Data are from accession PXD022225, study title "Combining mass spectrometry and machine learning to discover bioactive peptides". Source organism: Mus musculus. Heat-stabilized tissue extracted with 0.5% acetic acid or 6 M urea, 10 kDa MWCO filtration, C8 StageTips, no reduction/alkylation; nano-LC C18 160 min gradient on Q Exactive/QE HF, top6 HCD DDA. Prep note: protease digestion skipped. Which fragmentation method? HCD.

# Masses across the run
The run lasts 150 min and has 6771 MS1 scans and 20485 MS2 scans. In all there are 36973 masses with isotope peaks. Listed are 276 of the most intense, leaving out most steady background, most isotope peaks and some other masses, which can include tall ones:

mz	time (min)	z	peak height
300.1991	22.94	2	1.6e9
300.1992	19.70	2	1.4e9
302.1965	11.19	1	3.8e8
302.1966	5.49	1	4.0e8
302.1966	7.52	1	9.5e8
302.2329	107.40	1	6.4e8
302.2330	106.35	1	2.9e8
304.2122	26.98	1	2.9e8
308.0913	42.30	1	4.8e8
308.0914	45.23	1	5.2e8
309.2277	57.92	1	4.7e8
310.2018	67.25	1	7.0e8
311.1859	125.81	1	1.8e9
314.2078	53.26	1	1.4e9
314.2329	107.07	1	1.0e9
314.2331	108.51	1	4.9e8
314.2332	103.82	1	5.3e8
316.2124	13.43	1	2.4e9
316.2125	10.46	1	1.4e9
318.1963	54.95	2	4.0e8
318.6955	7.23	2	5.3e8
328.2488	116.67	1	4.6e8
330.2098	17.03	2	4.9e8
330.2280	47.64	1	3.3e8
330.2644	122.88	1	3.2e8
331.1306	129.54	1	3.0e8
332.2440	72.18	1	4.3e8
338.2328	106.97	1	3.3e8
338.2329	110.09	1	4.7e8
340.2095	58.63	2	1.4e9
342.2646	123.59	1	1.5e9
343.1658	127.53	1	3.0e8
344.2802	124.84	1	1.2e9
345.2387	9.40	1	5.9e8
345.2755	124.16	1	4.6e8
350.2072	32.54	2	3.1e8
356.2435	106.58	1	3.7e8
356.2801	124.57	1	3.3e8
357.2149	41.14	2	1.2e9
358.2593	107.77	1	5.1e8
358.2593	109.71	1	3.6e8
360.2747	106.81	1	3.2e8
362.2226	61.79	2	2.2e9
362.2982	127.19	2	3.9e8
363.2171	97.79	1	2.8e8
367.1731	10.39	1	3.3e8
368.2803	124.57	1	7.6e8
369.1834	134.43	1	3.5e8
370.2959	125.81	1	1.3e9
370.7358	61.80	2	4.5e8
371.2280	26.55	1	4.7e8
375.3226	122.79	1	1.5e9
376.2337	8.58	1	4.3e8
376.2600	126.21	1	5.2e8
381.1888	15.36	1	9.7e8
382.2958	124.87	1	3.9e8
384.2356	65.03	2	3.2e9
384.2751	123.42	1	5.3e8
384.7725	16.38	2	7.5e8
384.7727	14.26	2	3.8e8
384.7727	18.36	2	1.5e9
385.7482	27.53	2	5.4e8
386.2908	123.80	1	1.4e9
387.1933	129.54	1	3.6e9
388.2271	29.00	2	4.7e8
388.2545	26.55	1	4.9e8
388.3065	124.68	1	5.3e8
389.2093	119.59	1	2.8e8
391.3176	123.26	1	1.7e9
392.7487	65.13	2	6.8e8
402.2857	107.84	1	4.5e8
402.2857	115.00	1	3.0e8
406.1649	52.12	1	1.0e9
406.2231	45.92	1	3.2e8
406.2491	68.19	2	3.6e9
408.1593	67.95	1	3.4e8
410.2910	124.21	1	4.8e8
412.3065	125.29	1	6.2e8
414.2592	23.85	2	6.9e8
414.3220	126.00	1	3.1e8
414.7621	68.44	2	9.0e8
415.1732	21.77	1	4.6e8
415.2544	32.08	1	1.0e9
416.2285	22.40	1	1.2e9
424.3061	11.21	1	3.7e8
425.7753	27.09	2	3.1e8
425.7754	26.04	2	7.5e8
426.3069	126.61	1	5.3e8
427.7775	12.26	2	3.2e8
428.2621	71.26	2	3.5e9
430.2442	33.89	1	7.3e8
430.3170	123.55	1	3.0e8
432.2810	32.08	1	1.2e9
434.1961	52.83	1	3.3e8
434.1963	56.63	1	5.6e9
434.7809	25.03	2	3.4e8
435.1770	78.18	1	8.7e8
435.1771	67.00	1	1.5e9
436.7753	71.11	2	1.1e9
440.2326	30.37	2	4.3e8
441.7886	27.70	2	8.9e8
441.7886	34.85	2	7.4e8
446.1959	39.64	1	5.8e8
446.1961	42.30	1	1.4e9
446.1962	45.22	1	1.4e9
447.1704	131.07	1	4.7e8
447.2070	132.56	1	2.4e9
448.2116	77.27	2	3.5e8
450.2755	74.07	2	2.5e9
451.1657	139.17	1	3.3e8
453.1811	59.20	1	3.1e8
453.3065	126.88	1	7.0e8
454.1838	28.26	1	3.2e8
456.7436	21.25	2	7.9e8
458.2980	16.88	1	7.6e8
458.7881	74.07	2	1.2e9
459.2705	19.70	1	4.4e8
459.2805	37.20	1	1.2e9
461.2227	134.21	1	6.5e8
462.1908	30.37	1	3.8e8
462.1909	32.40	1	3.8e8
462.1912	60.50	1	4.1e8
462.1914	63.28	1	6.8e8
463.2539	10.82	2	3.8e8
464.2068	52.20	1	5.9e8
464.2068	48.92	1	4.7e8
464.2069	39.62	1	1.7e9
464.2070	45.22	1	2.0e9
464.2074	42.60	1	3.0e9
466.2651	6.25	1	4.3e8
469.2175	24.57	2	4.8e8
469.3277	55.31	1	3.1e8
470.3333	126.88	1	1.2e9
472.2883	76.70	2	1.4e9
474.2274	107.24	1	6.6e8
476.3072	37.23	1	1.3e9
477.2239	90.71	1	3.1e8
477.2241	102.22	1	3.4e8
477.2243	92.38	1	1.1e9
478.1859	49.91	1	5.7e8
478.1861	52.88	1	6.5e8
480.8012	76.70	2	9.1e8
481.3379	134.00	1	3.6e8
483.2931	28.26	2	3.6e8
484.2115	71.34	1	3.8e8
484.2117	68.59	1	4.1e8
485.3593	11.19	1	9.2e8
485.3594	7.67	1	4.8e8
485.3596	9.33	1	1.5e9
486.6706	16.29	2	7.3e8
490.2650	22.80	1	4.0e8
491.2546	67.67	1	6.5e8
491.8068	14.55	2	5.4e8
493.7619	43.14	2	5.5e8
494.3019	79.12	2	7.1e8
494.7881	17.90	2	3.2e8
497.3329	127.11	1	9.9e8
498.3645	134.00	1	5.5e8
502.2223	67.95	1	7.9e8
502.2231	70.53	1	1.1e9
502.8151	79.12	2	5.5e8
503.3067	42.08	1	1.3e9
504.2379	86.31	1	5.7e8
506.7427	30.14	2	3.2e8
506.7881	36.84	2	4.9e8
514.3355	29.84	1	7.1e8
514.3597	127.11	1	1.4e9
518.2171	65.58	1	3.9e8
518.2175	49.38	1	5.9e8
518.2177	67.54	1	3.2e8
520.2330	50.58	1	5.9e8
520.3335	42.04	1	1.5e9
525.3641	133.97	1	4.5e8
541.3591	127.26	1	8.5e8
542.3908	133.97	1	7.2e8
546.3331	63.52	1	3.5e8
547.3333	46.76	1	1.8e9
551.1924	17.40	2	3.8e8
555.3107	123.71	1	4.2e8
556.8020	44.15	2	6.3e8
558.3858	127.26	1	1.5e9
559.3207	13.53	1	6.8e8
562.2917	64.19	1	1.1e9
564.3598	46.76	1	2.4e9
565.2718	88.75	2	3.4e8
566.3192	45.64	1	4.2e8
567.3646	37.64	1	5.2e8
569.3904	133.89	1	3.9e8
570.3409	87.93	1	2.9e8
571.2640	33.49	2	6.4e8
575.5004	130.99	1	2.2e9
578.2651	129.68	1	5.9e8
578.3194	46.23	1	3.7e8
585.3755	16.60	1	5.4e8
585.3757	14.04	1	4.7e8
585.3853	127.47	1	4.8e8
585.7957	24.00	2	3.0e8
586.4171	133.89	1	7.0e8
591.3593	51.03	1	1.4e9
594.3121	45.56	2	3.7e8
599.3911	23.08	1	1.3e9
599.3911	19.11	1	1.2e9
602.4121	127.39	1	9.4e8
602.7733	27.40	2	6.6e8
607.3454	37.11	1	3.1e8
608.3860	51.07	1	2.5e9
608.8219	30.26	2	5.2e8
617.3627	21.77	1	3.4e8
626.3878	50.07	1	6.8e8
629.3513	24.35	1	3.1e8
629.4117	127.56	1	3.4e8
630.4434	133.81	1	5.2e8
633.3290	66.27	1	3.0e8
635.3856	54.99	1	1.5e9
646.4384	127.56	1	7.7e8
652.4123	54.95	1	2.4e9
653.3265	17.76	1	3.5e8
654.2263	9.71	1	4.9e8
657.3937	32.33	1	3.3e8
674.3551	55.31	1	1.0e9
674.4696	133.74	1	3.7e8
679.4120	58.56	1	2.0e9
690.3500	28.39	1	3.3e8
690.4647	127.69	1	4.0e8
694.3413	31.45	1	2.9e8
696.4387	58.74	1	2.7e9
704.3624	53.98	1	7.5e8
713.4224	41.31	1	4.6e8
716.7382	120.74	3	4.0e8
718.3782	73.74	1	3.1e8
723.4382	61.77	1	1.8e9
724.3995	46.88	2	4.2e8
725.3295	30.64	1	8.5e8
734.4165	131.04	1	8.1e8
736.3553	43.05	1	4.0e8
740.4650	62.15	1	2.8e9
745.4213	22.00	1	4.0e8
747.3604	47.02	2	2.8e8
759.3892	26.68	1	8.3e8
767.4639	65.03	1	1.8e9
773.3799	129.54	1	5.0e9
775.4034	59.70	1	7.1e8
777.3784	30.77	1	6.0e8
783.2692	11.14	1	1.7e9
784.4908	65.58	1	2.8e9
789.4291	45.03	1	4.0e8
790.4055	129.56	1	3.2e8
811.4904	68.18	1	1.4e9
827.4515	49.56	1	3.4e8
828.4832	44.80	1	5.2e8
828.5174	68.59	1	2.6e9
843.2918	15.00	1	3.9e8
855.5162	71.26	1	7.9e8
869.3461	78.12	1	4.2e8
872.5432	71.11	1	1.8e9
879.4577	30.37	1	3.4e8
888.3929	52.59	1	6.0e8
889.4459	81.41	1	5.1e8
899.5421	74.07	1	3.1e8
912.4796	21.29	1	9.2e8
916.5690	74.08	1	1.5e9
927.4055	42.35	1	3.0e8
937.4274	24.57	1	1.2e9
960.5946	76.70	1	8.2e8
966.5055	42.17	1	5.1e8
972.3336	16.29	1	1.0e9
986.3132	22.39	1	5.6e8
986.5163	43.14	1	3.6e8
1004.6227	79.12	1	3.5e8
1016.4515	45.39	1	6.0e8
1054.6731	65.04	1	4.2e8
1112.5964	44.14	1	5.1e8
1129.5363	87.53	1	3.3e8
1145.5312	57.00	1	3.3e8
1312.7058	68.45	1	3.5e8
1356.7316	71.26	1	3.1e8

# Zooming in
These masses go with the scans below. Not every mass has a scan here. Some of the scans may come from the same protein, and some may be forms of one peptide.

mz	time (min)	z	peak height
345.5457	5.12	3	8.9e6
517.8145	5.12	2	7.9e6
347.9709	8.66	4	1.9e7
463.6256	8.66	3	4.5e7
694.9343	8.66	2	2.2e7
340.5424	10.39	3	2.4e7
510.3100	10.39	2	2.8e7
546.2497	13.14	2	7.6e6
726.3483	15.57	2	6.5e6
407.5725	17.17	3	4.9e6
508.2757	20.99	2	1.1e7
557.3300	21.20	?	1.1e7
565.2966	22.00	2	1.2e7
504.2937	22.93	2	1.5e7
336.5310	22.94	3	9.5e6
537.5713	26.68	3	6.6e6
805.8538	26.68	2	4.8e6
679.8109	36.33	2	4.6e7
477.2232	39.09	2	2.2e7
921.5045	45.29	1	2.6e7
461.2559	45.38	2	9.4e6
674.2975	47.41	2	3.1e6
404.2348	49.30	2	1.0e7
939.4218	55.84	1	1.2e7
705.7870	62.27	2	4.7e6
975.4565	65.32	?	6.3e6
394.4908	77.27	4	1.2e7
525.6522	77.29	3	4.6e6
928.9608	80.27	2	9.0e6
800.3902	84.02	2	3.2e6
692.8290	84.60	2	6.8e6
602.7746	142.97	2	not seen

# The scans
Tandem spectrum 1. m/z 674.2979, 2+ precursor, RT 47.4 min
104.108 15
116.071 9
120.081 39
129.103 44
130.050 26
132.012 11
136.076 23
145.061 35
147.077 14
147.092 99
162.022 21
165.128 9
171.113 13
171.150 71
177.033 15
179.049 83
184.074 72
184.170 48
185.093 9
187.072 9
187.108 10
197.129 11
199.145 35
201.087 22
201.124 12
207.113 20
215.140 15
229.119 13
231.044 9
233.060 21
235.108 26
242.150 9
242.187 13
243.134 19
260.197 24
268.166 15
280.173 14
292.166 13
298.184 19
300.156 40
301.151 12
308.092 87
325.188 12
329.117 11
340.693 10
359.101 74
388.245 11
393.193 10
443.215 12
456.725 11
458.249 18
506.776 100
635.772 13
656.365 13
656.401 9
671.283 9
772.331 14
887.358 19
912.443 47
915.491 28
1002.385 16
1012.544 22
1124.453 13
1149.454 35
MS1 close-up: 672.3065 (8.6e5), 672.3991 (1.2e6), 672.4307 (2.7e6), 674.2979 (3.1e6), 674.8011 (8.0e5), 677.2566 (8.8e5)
What it could be: {"VVFDDTYDRSM": "99%"}
What each peak is: y(3) (393.193); y(5) (671.283); y(6) (772.331); y(7) (887.358); y(8) (1002.385); y(9) (1149.454); b(2) (199.145); a(2) (171.150); imm(F) (120.081); imm(Y) (136.076)

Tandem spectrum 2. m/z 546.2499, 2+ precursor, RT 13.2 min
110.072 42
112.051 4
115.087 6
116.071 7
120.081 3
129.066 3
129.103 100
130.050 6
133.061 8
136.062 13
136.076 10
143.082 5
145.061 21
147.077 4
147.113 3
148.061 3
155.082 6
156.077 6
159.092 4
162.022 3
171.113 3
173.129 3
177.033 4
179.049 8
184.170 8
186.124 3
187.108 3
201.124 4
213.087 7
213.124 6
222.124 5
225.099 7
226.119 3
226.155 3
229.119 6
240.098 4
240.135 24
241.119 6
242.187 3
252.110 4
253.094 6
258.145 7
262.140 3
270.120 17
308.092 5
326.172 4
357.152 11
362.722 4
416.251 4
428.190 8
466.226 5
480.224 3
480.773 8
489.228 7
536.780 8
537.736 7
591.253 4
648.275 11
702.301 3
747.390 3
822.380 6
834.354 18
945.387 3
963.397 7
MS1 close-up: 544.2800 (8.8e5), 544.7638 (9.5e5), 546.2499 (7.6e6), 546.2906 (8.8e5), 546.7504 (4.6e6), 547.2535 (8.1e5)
What it could be: {"KEWGYASHN": "99%"}
What each peak is: y(1) (133.061); y(2) (270.120); y(3) (357.152); y(4) (428.190); y(5) (591.253); y(6) (648.275); y(7) (834.354); y(8) (963.397); b(2) (258.145); b(7) (822.380); b(8)++ (480.224); y(2)-H2O (252.110); y(2)-NH3 (253.094); y(8)-H2O (945.387); b(2)-H2O (240.135); b(2)-NH3 (241.119); precursor-NH3++ (537.736); imm(H) (110.072); imm(Y) (136.076); imm(W) (159.092)

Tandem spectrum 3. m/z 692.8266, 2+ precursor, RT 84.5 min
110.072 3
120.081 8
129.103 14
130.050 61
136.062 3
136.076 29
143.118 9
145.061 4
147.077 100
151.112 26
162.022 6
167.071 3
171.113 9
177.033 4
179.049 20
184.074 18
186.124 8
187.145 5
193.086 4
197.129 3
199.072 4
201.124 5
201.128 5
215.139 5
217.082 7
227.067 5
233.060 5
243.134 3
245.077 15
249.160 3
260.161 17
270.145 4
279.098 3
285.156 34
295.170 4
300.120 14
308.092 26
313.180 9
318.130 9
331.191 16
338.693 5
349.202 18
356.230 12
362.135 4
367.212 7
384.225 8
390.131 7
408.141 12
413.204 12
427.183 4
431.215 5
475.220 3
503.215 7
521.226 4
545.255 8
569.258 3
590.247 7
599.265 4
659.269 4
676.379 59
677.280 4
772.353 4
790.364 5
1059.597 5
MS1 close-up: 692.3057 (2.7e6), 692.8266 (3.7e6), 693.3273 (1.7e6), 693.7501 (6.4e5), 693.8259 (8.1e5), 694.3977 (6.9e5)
What it could be: {"EDYLSSISETIQ": "90%"}
What each peak is: y(1) (147.077); y(2) (260.161); b(2) (245.077); b(3) (408.141); b(4) (521.226); y(1)-NH3 (130.050); y(2)-NH3 (243.134); b(2)-H2O (227.067); b(3)-H2O (390.131); b(4)-H2O (503.215); b(5)-H2O (590.247); b(6)-H2O (677.280); b(7)-H2O (790.364); a(2) (217.082); int SET-H2O (300.120); int SET (318.130); int ISET (431.215); imm(Y) (136.076)

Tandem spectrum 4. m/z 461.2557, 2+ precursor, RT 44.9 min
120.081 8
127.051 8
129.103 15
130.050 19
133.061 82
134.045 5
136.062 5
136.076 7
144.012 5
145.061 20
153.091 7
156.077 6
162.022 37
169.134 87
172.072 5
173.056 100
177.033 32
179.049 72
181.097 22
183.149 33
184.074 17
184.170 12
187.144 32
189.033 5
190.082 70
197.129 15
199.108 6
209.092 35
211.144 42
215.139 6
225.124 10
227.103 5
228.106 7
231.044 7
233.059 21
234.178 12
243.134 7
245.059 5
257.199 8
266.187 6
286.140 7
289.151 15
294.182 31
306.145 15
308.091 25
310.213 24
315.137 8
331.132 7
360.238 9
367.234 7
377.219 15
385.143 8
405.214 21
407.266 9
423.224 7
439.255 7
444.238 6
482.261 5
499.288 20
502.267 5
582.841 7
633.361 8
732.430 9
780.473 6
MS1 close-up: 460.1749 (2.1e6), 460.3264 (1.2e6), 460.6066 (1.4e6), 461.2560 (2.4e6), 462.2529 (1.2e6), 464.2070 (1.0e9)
What it could be: {"EPPVPLVGN": "99%"}
What each peak is: y(1) (133.061); y(2) (190.082); y(3) (289.151); y(5) (499.288); b(2) (227.103); b(4) (423.224); b(6) (633.361); b(7) (732.430); y(2)-H2O (172.072); y(2)-NH3 (173.056); y(5)-NH3 (482.261); b(2)-H2O (209.092); b(3)-H2O (306.145); b(4)-H2O (405.214); b(5)-H2O (502.267); a(2) (199.108); int PPV (294.182); int VPL (310.213); int PLVG (367.234); int PVPL (407.266)

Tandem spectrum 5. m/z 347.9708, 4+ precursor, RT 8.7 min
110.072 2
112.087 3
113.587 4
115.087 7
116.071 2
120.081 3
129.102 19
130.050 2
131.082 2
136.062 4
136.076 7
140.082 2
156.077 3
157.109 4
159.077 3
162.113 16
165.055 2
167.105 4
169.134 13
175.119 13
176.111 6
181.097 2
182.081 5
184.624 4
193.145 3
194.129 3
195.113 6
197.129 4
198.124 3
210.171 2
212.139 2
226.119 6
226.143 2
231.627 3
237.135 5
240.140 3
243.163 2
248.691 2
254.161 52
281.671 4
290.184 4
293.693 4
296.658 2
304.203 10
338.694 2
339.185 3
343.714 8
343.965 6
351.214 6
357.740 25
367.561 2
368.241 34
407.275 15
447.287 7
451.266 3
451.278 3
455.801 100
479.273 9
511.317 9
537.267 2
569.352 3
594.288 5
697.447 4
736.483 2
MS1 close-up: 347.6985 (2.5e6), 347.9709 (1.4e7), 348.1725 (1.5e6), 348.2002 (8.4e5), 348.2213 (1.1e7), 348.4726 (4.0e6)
What it could be: {"RPPQPVKGRVVR": "99%"}
What each peak is: y(1) (175.119); y(5)++ (293.693); y(6)++ (357.740); y(7)++ (407.275); y(8)++ (455.801); y(8)+++ (304.203); b(2) (254.161); b(3) (351.214); b(3)++ (176.111); b(4) (479.273); b(4)++ (240.140); y(1)-H2O (157.109); y(5)-NH3 (569.352); y(6)-NH3 (697.447); y(8)-NH3++ (447.287); y(9)-NH3++ (511.317); b(2)-NH3 (237.135); b(3)-H2O++ (167.105); b(4)-NH3++ (231.627); a(4) (451.278); precursor-NH3++++ (343.714); int PV-CO (169.134); int PP (195.113); int PV (197.129); int PQ-CO (198.124); int PQ (226.119); imm(R-NH3) (112.087); precursor-NH3++++ isotope (343.965)

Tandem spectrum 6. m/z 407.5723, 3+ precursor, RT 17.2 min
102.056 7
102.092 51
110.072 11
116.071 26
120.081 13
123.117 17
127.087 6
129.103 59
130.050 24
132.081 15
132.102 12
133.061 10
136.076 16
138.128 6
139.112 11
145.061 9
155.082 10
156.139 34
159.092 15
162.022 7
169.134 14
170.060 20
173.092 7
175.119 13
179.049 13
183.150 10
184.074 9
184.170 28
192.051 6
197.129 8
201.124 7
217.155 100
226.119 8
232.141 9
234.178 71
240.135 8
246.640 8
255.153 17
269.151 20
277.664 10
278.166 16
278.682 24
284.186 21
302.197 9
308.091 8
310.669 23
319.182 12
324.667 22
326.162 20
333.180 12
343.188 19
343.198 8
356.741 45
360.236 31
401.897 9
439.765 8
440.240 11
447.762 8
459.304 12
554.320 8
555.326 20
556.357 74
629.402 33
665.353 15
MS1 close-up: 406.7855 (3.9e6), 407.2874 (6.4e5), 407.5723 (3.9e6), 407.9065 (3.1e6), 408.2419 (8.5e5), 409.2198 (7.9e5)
What it could be: {"WRPPQPVKGR": "99%"}
What each peak is: y(1) (175.119); y(2) (232.141); y(3) (360.236); y(4) (459.304); y(5) (556.357); y(5)++ (278.682); y(8)++ (439.765); b(2) (343.188); b(3) (440.240); b(4)++ (269.151); b(5) (665.353); b(5)++ (333.180); b(2)-NH3 (326.162); b(5)-NH3++ (324.667); precursor-NH3+++ (401.897); imm(W) (159.092)

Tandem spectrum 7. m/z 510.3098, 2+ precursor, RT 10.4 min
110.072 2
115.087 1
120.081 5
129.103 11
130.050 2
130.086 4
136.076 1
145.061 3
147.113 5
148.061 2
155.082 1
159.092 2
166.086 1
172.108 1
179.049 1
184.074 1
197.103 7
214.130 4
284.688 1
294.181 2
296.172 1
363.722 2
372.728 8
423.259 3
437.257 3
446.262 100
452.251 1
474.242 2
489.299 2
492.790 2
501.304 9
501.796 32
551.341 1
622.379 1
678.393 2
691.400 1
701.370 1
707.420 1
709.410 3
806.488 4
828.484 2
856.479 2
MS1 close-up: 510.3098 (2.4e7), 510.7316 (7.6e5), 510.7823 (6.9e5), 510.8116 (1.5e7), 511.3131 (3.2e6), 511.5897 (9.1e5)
What it could be: {"GRVVRASFK": "99%"}
What each peak is: y(1) (147.113); y(2) (294.181); y(4) (452.251); y(6) (707.420); y(7) (806.488); b(2) (214.130); b(5)++ (284.688); b(7)++ (363.722); b(8)++ (437.257); y(1)-H2O (129.103); y(1)-NH3 (130.086); b(2)-NH3 (197.103); b(3)-NH3 (296.172); b(5)-NH3 (551.341); b(6)-NH3 (622.379); b(7)-NH3 (709.410); b(8)-NH3 (856.479); precursor-H2O++ (501.304); precursor-NH3++ (501.796); imm(F) (120.081)

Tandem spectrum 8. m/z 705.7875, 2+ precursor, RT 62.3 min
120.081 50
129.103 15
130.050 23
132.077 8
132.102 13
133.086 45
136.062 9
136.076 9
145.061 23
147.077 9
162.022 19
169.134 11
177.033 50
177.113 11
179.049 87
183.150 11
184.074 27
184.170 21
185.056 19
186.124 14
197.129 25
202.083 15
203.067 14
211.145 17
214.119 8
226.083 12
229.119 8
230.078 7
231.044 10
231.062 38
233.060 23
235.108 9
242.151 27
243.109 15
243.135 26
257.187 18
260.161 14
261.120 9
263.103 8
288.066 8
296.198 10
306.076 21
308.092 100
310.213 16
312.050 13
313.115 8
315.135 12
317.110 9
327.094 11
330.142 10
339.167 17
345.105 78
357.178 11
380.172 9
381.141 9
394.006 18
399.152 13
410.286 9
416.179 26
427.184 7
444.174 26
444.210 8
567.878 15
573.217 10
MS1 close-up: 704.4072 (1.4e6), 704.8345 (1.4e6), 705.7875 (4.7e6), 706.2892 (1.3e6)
What it could be: {"DDNVEDDFSNQL": "99%"}
What each peak is: y(1) (132.102); y(2) (260.161); b(2) (231.062); b(3) (345.105); b(4) (444.174); b(5) (573.217); y(2)-H2O (242.151); y(2)-NH3 (243.135); y(3)-NH3 (357.178); y(4)-NH3 (444.210); b(3)-H2O (327.094); a(2) (203.067); a(3) (317.110); a(4) (416.179); int SNQ (330.142); imm(F) (120.081)

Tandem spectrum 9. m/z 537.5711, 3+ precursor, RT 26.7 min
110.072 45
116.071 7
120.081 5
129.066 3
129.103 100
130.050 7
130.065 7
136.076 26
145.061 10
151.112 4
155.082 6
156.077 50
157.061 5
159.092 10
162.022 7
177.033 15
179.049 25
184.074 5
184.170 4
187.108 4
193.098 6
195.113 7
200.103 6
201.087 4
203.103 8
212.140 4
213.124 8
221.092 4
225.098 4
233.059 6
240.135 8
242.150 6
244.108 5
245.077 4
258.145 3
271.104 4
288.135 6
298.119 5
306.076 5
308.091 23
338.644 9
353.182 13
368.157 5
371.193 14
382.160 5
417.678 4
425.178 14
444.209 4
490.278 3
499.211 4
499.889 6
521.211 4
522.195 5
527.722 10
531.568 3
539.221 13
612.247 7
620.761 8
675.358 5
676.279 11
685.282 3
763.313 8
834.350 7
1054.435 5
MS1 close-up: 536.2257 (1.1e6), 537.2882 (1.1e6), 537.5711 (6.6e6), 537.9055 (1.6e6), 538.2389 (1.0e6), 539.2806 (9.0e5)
What it could be: {"(+42.01)-AKEWGYASHNGPDH": "99%"}
What each peak is: y(1) (156.077); y(2) (271.104); y(3) (368.157); y(4) (425.178); y(5) (539.221); y(6) (676.279); y(6)++ (338.644); y(7) (763.313); y(7)++ (382.160); y(8) (834.350); y(8)++ (417.678); y(9)++ (499.211); y(10) (1054.435); y(10)++ (527.722); y(11)++ (620.761); y(12)++ (685.282); y(13)+++ (499.889); b(2) (242.150); b(3) (371.193); y(5)-H2O (521.211); y(5)-NH3 (522.195); y(11)-NH3++ (612.247); b(3)-H2O (353.182); precursor-H2O+++ (531.568); int GP (155.082); int GY-CO (193.098); int GY (221.092); int SH (225.098); int KE-H2O (240.135); int WG (244.108); int KE (258.145); imm(H) (110.072); imm(Y) (136.076); imm(W) (159.092)

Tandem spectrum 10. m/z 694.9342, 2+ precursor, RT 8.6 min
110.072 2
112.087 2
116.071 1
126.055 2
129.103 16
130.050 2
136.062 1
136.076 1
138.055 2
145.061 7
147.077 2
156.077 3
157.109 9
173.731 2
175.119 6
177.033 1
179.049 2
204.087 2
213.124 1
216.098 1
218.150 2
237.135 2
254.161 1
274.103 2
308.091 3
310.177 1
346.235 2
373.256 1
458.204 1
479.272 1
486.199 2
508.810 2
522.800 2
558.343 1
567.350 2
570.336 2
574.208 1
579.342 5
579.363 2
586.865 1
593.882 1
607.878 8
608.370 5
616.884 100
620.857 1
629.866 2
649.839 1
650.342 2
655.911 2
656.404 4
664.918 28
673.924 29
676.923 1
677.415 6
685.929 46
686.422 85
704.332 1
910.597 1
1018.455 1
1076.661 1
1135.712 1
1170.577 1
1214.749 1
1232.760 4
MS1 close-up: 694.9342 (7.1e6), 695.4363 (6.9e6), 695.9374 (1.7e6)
Same neutral mass as scan 5, at another charge and at about the same time. Shared peaks include that scan's b(2), b(4) and y(1).
What it could be: {"RPPQPVKGRVVR": "99%"}
What each peak is: y(1) (175.119); y(3) (373.256); y(8) (910.597); y(10) (1135.712); y(11) (1232.760); y(11)++ (616.884); b(2) (254.161); b(4) (479.272); b(9)++ (508.810); b(10)++ (558.343); b(11) (1214.749); b(11)++ (607.878); y(1)-H2O (157.109); y(11)-NH3++ (608.370); b(2)-NH3 (237.135); precursor-H2O++ (685.929); precursor-NH3++ (686.422); imm(R-NH3) (112.087)

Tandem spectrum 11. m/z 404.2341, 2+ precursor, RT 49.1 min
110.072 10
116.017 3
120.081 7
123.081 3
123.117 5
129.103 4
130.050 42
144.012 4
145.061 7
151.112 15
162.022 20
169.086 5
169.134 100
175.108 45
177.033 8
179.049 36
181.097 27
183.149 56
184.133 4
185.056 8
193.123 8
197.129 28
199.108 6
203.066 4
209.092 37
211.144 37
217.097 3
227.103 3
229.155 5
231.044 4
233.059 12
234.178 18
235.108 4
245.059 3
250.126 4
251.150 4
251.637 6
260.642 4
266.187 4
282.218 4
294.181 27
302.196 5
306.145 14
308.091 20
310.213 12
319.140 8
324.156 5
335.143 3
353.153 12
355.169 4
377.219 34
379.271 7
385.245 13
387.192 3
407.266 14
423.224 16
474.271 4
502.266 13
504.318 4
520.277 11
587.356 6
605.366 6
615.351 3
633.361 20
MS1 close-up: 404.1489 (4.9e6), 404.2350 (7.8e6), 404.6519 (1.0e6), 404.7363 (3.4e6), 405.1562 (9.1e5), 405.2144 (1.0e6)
Against scan 4, this peptide measures about 114.04 Da lighter. Recurring here: scan 4's b(2), b(4) and b(6). Moved by the same mass: scan 4's y(3) to 175.108 (y(2) here), y(5) to 385.245 (y(4) here).
What it could be: {"EPPVPLVG": "85%", "something unlisted": "15%"}
What each peak is: y(2) (175.108); y(4) (385.245); b(2) (227.103); b(3) (324.156); b(4) (423.224); b(5) (520.277); b(6) (633.361); b(2)-H2O (209.092); b(3)-H2O (306.145); b(5)-H2O (502.266); b(6)-H2O (615.351); a(2) (199.108); a(6) (605.366); int PPV (294.181); int VPL (310.213); int PVPL (407.266); int PPVPL (504.318)

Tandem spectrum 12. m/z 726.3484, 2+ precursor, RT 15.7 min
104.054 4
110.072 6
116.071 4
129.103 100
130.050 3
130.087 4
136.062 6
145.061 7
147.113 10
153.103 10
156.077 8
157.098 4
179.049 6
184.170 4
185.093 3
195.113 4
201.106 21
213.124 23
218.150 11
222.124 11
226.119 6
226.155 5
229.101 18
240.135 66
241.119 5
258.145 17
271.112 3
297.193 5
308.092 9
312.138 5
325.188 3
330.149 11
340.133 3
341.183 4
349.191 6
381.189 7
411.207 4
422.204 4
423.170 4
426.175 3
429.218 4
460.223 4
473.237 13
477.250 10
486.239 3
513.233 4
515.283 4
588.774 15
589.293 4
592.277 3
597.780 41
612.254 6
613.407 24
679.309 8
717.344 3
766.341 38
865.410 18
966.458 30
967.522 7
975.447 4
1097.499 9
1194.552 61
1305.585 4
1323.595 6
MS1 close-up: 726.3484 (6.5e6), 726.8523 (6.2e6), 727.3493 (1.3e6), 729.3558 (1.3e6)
What it could be: {"KEPMTVSSDQMAK": "99%"}
What each peak is: y(1) (147.113); y(2) (218.150); y(3) (349.191); y(4) (477.250); y(5) (592.277); y(6) (679.309); y(7) (766.341); y(8) (865.410); y(9) (966.458); y(10) (1097.499); y(11) (1194.552); y(11)++ (597.780); y(12) (1323.595); b(2) (258.145); b(4) (486.239); b(9) (975.447); b(12) (1305.585); y(1)-H2O (129.103); y(1)-NH3 (130.087); y(4)-NH3 (460.223); y(11)-H2O++ (588.774); b(2)-H2O (240.135); b(2)-NH3 (241.119); b(8)-NH3++ (422.204); precursor-H2O++ (717.344); int PM-CO (201.106); int PM (229.101); int PMT-H2O (312.138); int PMT (330.149); int PMTV (429.218); imm(M) (104.054)

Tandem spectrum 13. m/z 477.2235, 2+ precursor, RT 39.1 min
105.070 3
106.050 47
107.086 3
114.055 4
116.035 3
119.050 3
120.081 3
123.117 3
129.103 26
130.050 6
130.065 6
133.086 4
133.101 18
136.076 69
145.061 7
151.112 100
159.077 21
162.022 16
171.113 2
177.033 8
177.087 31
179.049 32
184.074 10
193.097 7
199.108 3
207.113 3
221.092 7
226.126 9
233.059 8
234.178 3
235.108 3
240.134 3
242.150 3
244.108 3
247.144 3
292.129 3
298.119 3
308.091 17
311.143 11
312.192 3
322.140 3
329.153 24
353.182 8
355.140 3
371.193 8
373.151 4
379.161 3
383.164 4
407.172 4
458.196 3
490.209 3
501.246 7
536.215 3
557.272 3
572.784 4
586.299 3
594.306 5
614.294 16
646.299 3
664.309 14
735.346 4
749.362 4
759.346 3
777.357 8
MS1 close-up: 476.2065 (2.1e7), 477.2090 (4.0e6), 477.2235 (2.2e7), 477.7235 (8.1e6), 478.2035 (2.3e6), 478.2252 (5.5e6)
Compared with scan 9, the neutral mass is about 657.26 Da lighter. The peaks in common include that scan's b(2) and b(3). Moved by the same mass: that scan's y(7) to 106.050 (y(1) here), y(8) to 177.087 (y(2) here).
What it could be: {"(+42.01)-AKEWGYAS": "99%"}
What each peak is: y(1) (106.050); y(2) (177.087); b(1) (114.055); b(2) (242.150); b(3) (371.193); b(4) (557.272); b(5) (614.294); b(6) (777.357); y(2)-H2O (159.077); y(3)-H2O (322.140); y(4)-H2O (379.161); b(3)-H2O (353.182); b(6)-H2O (759.346); a(5) (586.299); a(6) (749.362); int GYA (292.129); int EWG-H2O (355.140); int EWG (373.151); int WGY (407.172); int KEWG (501.246); int EWGY (536.215); imm(Y) (136.076)

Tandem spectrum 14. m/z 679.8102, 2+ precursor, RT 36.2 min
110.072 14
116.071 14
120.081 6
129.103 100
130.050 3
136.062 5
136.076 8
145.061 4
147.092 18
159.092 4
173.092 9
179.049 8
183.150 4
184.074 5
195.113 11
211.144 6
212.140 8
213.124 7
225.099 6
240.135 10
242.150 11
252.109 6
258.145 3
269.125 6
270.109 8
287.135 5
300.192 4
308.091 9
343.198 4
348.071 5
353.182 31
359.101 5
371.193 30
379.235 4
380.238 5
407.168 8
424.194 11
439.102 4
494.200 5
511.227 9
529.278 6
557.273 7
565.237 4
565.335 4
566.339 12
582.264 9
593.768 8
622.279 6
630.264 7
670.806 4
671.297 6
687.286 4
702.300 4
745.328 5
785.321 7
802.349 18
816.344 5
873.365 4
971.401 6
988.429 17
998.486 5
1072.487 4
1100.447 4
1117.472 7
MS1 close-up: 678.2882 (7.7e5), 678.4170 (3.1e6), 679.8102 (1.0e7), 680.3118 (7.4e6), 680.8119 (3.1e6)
Compared with scan 9, this peptide measures about 252.09 Da lighter. Recurring here: scan 9's b(2) and b(3). Moved by the same mass: that scan's y(3) to 116.071 (y(1) here), y(4) to 173.092 (y(2) here), y(5) to 287.135 (y(3) here), y(6) to 424.194 (y(4) here), y(7) to 511.227 (y(5) here).
What it could be: {"(+42.01)-AKEWGYASHNGP": "99%"}
What each peak is: y(1) (116.071); y(2) (173.092); y(3) (287.135); y(4) (424.194); y(5) (511.227); y(6) (582.264); y(7) (745.328); y(8) (802.349); y(9) (988.429); y(10) (1117.472); b(2) (242.150); b(3) (371.193); b(4) (557.273); b(9) (1072.487); b(10)++ (593.768); b(11)++ (622.279); y(3)-H2O (269.125); y(3)-NH3 (270.109); y(4)-NH3 (407.168); y(5)-NH3 (494.200); y(6)-NH3 (565.237); y(8)-NH3 (785.321); y(9)-NH3 (971.401); y(10)-NH3 (1100.447); b(3)-H2O (353.182); a(3) (343.198); a(4) (529.278); precursor-H2O++ (670.806); precursor-NH3++ (671.297); int SH (225.099); int KE-H2O (240.135); int HN (252.109); int KE (258.145); imm(H) (110.072); imm(Y) (136.076); imm(W) (159.092)

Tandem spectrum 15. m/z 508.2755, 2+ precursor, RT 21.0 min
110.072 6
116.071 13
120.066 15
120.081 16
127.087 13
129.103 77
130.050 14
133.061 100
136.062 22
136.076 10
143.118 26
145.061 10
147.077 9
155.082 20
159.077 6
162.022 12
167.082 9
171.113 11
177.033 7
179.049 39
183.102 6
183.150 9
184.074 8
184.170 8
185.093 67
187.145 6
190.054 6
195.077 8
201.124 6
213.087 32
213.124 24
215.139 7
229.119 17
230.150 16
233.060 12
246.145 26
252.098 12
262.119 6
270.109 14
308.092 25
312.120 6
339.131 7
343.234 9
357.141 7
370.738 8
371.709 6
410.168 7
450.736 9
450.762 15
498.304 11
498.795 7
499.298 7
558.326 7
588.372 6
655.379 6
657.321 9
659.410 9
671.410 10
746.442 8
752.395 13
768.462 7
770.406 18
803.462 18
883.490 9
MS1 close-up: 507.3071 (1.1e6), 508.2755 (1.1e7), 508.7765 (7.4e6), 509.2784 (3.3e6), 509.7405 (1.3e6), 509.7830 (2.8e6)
What it could be: {"DPGSAKTILN": "99%"}
What each peak is: y(1) (133.061); y(2) (246.145); y(5) (588.372); y(6) (659.410); y(7) (746.442); y(8) (803.462); y(9)++ (450.762); b(2) (213.087); b(3) (270.109); b(4) (357.141); b(7) (657.321); b(8) (770.406); b(9) (883.490); y(2)-NH3 (229.119); b(2)-H2O (195.077); b(3)-H2O (252.098); b(4)-H2O (339.131); b(5)-H2O (410.168); b(8)-H2O (752.395); a(2) (185.093); int PG-CO (127.087); int GS (145.061); int PG (155.082); int SA (159.077); int TI-CO (187.145); int TI (215.139); int KT (230.150); int KTI (343.234)

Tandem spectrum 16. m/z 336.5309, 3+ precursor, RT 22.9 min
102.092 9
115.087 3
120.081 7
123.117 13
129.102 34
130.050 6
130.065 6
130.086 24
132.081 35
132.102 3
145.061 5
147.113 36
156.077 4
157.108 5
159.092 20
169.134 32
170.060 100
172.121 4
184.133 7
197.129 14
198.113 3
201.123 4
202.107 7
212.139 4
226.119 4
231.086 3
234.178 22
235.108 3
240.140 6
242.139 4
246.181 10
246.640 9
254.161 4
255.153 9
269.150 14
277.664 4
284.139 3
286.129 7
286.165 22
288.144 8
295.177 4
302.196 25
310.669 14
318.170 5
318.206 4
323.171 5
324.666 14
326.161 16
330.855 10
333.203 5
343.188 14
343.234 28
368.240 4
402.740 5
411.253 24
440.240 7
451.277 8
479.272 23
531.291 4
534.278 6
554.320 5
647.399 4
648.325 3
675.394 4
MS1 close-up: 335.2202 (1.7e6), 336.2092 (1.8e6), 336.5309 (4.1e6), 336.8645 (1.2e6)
Compared with scan 6, the neutral mass is about 213.12 Da lighter. The peaks in common include that scan's b(2), b(3) and b(4)++. Shifted by that mass, divided by the ion's charge: scan 6's y(3) to 147.113 (y(1) here), y(4) to 246.181 (y(2) here), y(5) to 343.234 (y(3) here), y(5)++ to 172.121 (y(3)++ here), y(8)++ to 333.203 (y(6)++ here).
What it could be: {"WRPPQPVK": "99%"}
What each peak is: y(1) (147.113); y(2) (246.181); y(3) (343.234); y(3)++ (172.121); y(6)++ (333.203); y(7)++ (411.253); b(2) (343.188); b(3) (440.240); b(4)++ (269.150); y(1)-H2O (129.102); y(1)-NH3 (130.086); y(7)-NH3++ (402.740); b(2)-NH3 (326.161); b(5)-NH3 (648.325); b(5)-NH3++ (324.666); precursor-NH3+++ (330.855); int PPQ (323.171); int RPPQ (479.272); imm(W) (159.092)

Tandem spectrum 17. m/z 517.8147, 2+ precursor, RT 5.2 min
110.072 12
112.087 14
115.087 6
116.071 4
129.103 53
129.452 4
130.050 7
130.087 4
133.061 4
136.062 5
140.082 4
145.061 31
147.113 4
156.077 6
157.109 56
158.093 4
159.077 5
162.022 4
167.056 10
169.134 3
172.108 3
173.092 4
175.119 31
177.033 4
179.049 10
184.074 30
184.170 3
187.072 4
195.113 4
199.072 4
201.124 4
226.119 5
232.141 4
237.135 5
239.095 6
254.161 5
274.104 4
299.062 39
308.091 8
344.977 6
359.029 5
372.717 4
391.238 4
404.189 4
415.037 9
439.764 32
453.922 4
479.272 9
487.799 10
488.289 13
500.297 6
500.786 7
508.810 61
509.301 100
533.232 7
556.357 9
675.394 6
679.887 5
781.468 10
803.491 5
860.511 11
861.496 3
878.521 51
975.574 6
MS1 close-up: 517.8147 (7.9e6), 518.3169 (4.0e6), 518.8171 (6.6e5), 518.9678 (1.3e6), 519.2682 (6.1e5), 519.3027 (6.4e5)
Compared with scan 6, the neutral mass is about 186.08 Da lighter. The peaks in common include that scan's y(1), y(2), y(5) and y(8)++. Moved by the same mass: that scan's b(3) to 254.161 (b(2) here), b(5) to 479.272 (b(4) here).
What it could be: {"RPPQPVKGR": "99%"}
What each peak is: y(1) (175.119); y(2) (232.141); y(5) (556.357); y(7) (781.468); y(7)++ (391.238); y(8) (878.521); y(8)++ (439.764); b(2) (254.161); b(4) (479.272); b(6) (675.394); b(7) (803.491); b(8) (860.511); y(1)-H2O (157.109); y(1)-NH3 (158.093); y(8)-NH3 (861.496); b(2)-NH3 (237.135); precursor-H2O++ (508.810); precursor-NH3++ (509.301); int PP (195.113); int PQ (226.119); imm(R-NH3) (112.087)

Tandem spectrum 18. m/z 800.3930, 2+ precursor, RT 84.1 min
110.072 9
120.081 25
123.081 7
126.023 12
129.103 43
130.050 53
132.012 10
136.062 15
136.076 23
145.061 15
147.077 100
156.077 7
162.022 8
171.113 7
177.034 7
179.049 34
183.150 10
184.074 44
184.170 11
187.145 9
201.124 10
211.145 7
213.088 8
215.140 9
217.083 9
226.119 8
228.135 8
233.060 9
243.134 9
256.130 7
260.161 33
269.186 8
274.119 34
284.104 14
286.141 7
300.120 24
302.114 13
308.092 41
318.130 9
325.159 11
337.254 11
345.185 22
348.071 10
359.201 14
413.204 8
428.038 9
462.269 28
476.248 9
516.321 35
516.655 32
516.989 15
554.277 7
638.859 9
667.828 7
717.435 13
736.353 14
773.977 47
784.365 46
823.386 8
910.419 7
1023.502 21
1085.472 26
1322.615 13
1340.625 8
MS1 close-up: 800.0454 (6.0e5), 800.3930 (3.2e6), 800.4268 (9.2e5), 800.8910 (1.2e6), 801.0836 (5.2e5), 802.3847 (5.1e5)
Relative to scan 3, this peptide measures about 215.13 Da heavier. Shared peaks include scan 3's y(1) and y(2). Shifted by that mass: that scan's b(4) to 736.353 (b(6) here).
What it could be: {"KSEDYLSSISETIQ": "90%"}
What each peak is: y(1) (147.077); y(2) (260.161); b(6) (736.353); b(7) (823.386); b(8) (910.419); b(9) (1023.502); b(12) (1340.625); y(1)-NH3 (130.050); y(2)-NH3 (243.134); b(12)-H2O (1322.615); int SET-H2O (300.120); int SET (318.130); imm(Y) (136.076)

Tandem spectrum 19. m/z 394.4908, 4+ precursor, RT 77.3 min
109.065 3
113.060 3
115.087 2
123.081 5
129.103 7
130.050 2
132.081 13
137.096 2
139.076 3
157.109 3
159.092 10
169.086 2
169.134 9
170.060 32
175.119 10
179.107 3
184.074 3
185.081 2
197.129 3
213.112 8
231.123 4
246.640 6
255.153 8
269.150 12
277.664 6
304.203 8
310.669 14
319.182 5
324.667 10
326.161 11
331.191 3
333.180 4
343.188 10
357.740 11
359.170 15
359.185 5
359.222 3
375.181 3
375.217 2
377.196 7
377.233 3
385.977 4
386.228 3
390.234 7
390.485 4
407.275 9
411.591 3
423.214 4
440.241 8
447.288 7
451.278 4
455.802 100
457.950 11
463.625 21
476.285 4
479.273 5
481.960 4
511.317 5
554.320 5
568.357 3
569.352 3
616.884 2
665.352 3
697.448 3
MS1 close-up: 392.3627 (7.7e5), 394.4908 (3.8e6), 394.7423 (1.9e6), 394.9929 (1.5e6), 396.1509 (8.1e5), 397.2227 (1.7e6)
Relative to scan 5, this peptide measures about 186.08 Da heavier. The peaks in common include that scan's y(1), y(6)++, y(7)++, y(8)++ and y(8)+++. Moved by the same mass, divided by the ion's charge: scan 5's b(2) to 440.241 (b(3) here), b(3)++ to 269.150 (b(4)++ here), b(4) to 665.352 (b(5) here), b(4)++ to 333.180 (b(5)++ here).
What it could be: {"WRPPQPVKGRVVR": "99%"}
What each peak is: y(1) (175.119); y(6)++ (357.740); y(7)++ (407.275); y(8)++ (455.802); y(8)+++ (304.203); y(10)++ (568.357); y(11)++ (616.884); y(11)+++ (411.591); y(12)+++ (463.625); b(2) (343.188); b(3) (440.241); b(4)++ (269.150); b(5) (665.352); b(5)++ (333.180); y(1)-H2O (157.109); y(5)-NH3 (569.352); y(6)-NH3 (697.448); y(8)-NH3++ (447.288); y(9)-NH3++ (511.317); b(2)-NH3 (326.161); b(3)-NH3 (423.214); b(5)-NH3++ (324.667); precursor-NH3++++ (390.234); int PV-CO (169.134); int PV (197.129); int RPPQ (479.273); imm(W) (159.092); precursor-NH3++++ isotope (390.485)

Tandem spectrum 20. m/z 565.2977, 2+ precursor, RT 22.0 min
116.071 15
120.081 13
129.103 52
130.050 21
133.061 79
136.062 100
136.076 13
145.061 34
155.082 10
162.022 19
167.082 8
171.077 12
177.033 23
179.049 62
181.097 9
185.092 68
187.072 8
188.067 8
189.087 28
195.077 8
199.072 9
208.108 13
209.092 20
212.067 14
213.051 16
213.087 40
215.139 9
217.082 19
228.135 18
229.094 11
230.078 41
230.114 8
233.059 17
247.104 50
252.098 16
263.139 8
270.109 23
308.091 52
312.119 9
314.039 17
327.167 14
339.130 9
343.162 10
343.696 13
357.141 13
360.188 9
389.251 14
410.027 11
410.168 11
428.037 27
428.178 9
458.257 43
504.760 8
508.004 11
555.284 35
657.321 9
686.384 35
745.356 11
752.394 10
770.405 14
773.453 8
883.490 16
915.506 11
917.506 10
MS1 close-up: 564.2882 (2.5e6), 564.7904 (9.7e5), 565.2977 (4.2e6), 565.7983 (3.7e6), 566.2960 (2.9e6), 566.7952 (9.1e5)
Against scan 15, the neutral mass is about 114.04 Da heavier. Recurring here: scan 15's b(2), b(3), b(4), b(7), b(8), b(9) and y(1). Moved by the same mass: that scan's y(2) to 360.188 (y(3) here), y(6) to 773.453 (y(7) here), y(8) to 917.506 (y(9) here).
What it could be: {"DPGSAKTILNN": "99%"}
What each peak is: y(1) (133.061); y(2) (247.104); y(3) (360.188); y(7) (773.453); y(9) (917.506); b(2) (213.087); b(3) (270.109); b(4) (357.141); b(5) (428.178); b(7) (657.321); b(8) (770.405); b(9) (883.490); y(2)-H2O (229.094); y(2)-NH3 (230.078); y(3)-NH3 (343.162); b(2)-H2O (195.077); b(3)-H2O (252.098); b(4)-H2O (339.130); b(5)-H2O (410.168); b(8)-H2O (752.394); a(2) (185.092)

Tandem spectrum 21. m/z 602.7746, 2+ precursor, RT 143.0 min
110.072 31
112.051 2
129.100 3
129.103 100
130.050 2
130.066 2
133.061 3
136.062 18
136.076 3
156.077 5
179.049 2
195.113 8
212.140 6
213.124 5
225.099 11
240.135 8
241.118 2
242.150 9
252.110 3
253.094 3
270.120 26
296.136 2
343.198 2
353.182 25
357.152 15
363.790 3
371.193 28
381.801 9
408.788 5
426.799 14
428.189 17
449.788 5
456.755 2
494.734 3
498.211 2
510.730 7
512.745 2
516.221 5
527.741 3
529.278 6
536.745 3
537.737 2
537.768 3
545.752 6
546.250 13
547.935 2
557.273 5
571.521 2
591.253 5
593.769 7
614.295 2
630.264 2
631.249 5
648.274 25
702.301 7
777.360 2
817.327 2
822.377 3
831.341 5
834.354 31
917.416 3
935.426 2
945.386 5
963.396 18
Relative to scan 14, this peptide measures about 154.07 Da lighter. The peaks in common include that scan's b(2), b(3) and b(4). Shifted by that mass: scan 14's y(3) to 133.061 (y(1) here), y(4) to 270.120 (y(2) here), y(5) to 357.152 (y(3) here), y(6) to 428.189 (y(4) here), y(7) to 591.253 (y(5) here).
What it could be: {"(+42.01)-AKEWGYASHN": "99%"}
What each peak is: y(1) (133.061); y(2) (270.120); y(3) (357.152); y(4) (428.189); y(5) (591.253); y(6) (648.274); y(7) (834.354); y(8) (963.396); y(9)++ (546.250); b(2) (242.150); b(3) (371.193); b(4) (557.273); b(5) (614.295); b(6) (777.360); b(8) (935.426); b(9)++ (536.745); y(2)-H2O (252.110); y(2)-NH3 (253.094); y(6)-H2O (630.264); y(6)-NH3 (631.249); y(7)-NH3 (817.327); y(8)-H2O (945.386); y(9)-NH3++ (537.737); b(3)-H2O (353.182); b(8)-H2O (917.416); b(9)-H2O++ (527.741); a(3) (343.198); a(4) (529.278); precursor-H2O++ (593.769); int SH (225.099); int ASH (296.136); imm(H) (110.072); imm(Y) (136.076)

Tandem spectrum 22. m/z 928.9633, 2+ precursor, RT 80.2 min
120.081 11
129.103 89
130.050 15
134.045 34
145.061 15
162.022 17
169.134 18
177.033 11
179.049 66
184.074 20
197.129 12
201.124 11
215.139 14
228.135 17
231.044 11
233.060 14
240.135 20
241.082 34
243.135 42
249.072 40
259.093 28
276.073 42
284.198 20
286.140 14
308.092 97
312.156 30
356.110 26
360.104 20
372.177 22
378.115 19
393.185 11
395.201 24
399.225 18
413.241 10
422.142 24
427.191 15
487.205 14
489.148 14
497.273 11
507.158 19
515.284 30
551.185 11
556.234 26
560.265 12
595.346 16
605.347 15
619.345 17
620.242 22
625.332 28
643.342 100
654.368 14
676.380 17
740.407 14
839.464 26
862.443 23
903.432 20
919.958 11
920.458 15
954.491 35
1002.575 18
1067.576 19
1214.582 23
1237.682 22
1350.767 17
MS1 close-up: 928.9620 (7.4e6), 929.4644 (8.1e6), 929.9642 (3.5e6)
What it could be: {"(+42.01)-SEKKQPVDLGLLEEDD": "99%"}
What each peak is: y(1) (134.045); y(2) (249.072); y(3) (378.115); y(4) (507.158); y(5) (620.242); y(8) (903.432); y(11) (1214.582); b(1) (130.050); b(2) (259.093); b(4) (515.284); b(5) (643.342); b(7) (839.464); b(8) (954.491); b(9) (1067.576); b(11) (1237.682); b(11)++ (619.345); b(12) (1350.767); b(15)++ (862.443); y(3)-H2O (360.104); y(4)-H2O (489.148); b(2)-H2O (241.082); b(4)-H2O (497.273); b(5)-H2O (625.332); precursor-H2O++ (919.958); int PV-CO (169.134); int PV (197.129); int LE-CO (215.139); int LE (243.135); int LGL (284.198); int DLG (286.140); int PVD (312.156); int LEE (372.177); int DLGL (399.225); int GLLE (413.241); int LEED (487.205); int PVDLGL (595.346); precursor-H2O++ isotope (920.458)

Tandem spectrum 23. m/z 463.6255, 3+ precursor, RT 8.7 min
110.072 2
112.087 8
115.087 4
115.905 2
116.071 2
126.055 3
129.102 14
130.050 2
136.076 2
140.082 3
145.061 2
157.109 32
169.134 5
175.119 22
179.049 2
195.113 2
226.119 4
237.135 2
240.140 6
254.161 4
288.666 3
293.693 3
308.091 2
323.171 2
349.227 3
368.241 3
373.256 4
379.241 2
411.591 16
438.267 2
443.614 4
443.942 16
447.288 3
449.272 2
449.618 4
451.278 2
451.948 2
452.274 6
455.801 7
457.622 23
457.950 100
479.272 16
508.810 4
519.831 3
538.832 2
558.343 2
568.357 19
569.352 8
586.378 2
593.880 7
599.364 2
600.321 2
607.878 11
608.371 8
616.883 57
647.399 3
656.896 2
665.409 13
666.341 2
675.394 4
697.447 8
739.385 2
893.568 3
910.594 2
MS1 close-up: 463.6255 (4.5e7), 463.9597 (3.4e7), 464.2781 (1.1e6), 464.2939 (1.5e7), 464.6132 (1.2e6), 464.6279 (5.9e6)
The same neutral mass as scan 5, in a different charge state and at about the same time. Shared peaks include scan 5's b(2), b(4), b(4)++, y(1), y(5)++ and y(8)++.
What it could be: {"RPPQPVKGRVVR": "99%"}
What each peak is: y(1) (175.119); y(3) (373.256); y(5) (586.378); y(5)++ (293.693); y(8) (910.594); y(8)++ (455.801); y(9)++ (519.831); y(10)++ (568.357); y(10)+++ (379.241); y(11)++ (616.883); y(11)+++ (411.591); b(2) (254.161); b(4) (479.272); b(4)++ (240.140); b(5)++ (288.666); b(6) (675.394); b(9)++ (508.810); b(10)++ (558.343); b(11)++ (607.878); y(1)-H2O (157.109); y(5)-NH3 (569.352); y(6)-NH3 (697.447); y(6)-NH3++ (349.227); y(8)-NH3 (893.568); y(8)-NH3++ (447.288); y(11)-NH3++ (608.371); b(2)-NH3 (237.135); b(11)-NH3++ (599.364); a(4) (451.278); a(6) (647.399); precursor-H2O+++ (457.622); precursor-NH3+++ (457.950); int PP (195.113); int PQ (226.119); int PPQ (323.171); imm(R-NH3) (112.087)

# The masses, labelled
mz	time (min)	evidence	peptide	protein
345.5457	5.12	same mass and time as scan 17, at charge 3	RPPQPVKGR	Ca3
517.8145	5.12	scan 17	RPPQPVKGR	Ca3
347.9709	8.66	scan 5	RPPQPVKGRVVR	Ca3
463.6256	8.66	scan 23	RPPQPVKGRVVR	Ca3
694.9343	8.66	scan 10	RPPQPVKGRVVR	Ca3
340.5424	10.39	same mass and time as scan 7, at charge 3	GRVVRASFK	Ca3
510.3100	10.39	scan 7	GRVVRASFK	Ca3
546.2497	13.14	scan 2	KEWGYASHN	Ca3
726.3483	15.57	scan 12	KEPMTVSSDQMAK	Ca3
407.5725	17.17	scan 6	WRPPQPVKGR	Ca3
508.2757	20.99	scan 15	DPGSAKTILN	Ca3
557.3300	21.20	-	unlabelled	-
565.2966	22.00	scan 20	DPGSAKTILNN	Ca3
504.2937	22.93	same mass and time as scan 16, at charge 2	WRPPQPVK	Ca3
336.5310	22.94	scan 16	WRPPQPVK	Ca3
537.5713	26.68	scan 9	(+42.01)-AKEWGYASHNGPDH	Ca3
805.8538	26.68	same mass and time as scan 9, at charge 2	(+42.01)-AKEWGYASHNGPDH	Ca3
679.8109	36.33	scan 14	(+42.01)-AKEWGYASHNGP	Ca3
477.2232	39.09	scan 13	(+42.01)-AKEWGYAS	Ca3
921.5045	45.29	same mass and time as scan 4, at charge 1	EPPVPLVGN	Ca3
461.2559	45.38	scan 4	EPPVPLVGN	Ca3
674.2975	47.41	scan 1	VVFDDTYDRSM	Ca3
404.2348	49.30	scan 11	EPPVPLVG	Ca3
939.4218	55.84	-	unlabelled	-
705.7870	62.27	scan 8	DDNVEDDFSNQL	Sem1
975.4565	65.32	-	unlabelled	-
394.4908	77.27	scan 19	WRPPQPVKGRVVR	Ca3
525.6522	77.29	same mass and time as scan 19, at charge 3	WRPPQPVKGRVVR	Ca3
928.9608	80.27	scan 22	(+42.01)-SEKKQPVDLGLLEEDD	Sem1
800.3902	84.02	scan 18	KSEDYLSSISETIQ	Ttpa
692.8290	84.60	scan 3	EDYLSSISETIQ	Ttpa
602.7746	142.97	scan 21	(+42.01)-AKEWGYASHN	Ca3

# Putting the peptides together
- Scans 1, 2, 4, 5, 6, 7, 9, 10, 11, 12, 13, 14, 15, 16, 17, 19, 20, 21 and 23: 17 peptides of Carbonic anhydrase 3 (Ca3, P16015). These scans cover residues 2-15, 52-62, 68-78, 212-224 and 235-260 of its 260 residues.
- Scans 3 and 18: 2 peptides of Alpha-tocopherol transfer protein (Ttpa, Q8BWP5). These scans cover residues 265-278 of its 278 residues.
- Scans 8 and 22: 2 peptides of 26S proteasome complex subunit SEM1 (Sem1, P60897). These scans cover residues 2-17 and 45-56 of its 70 residues.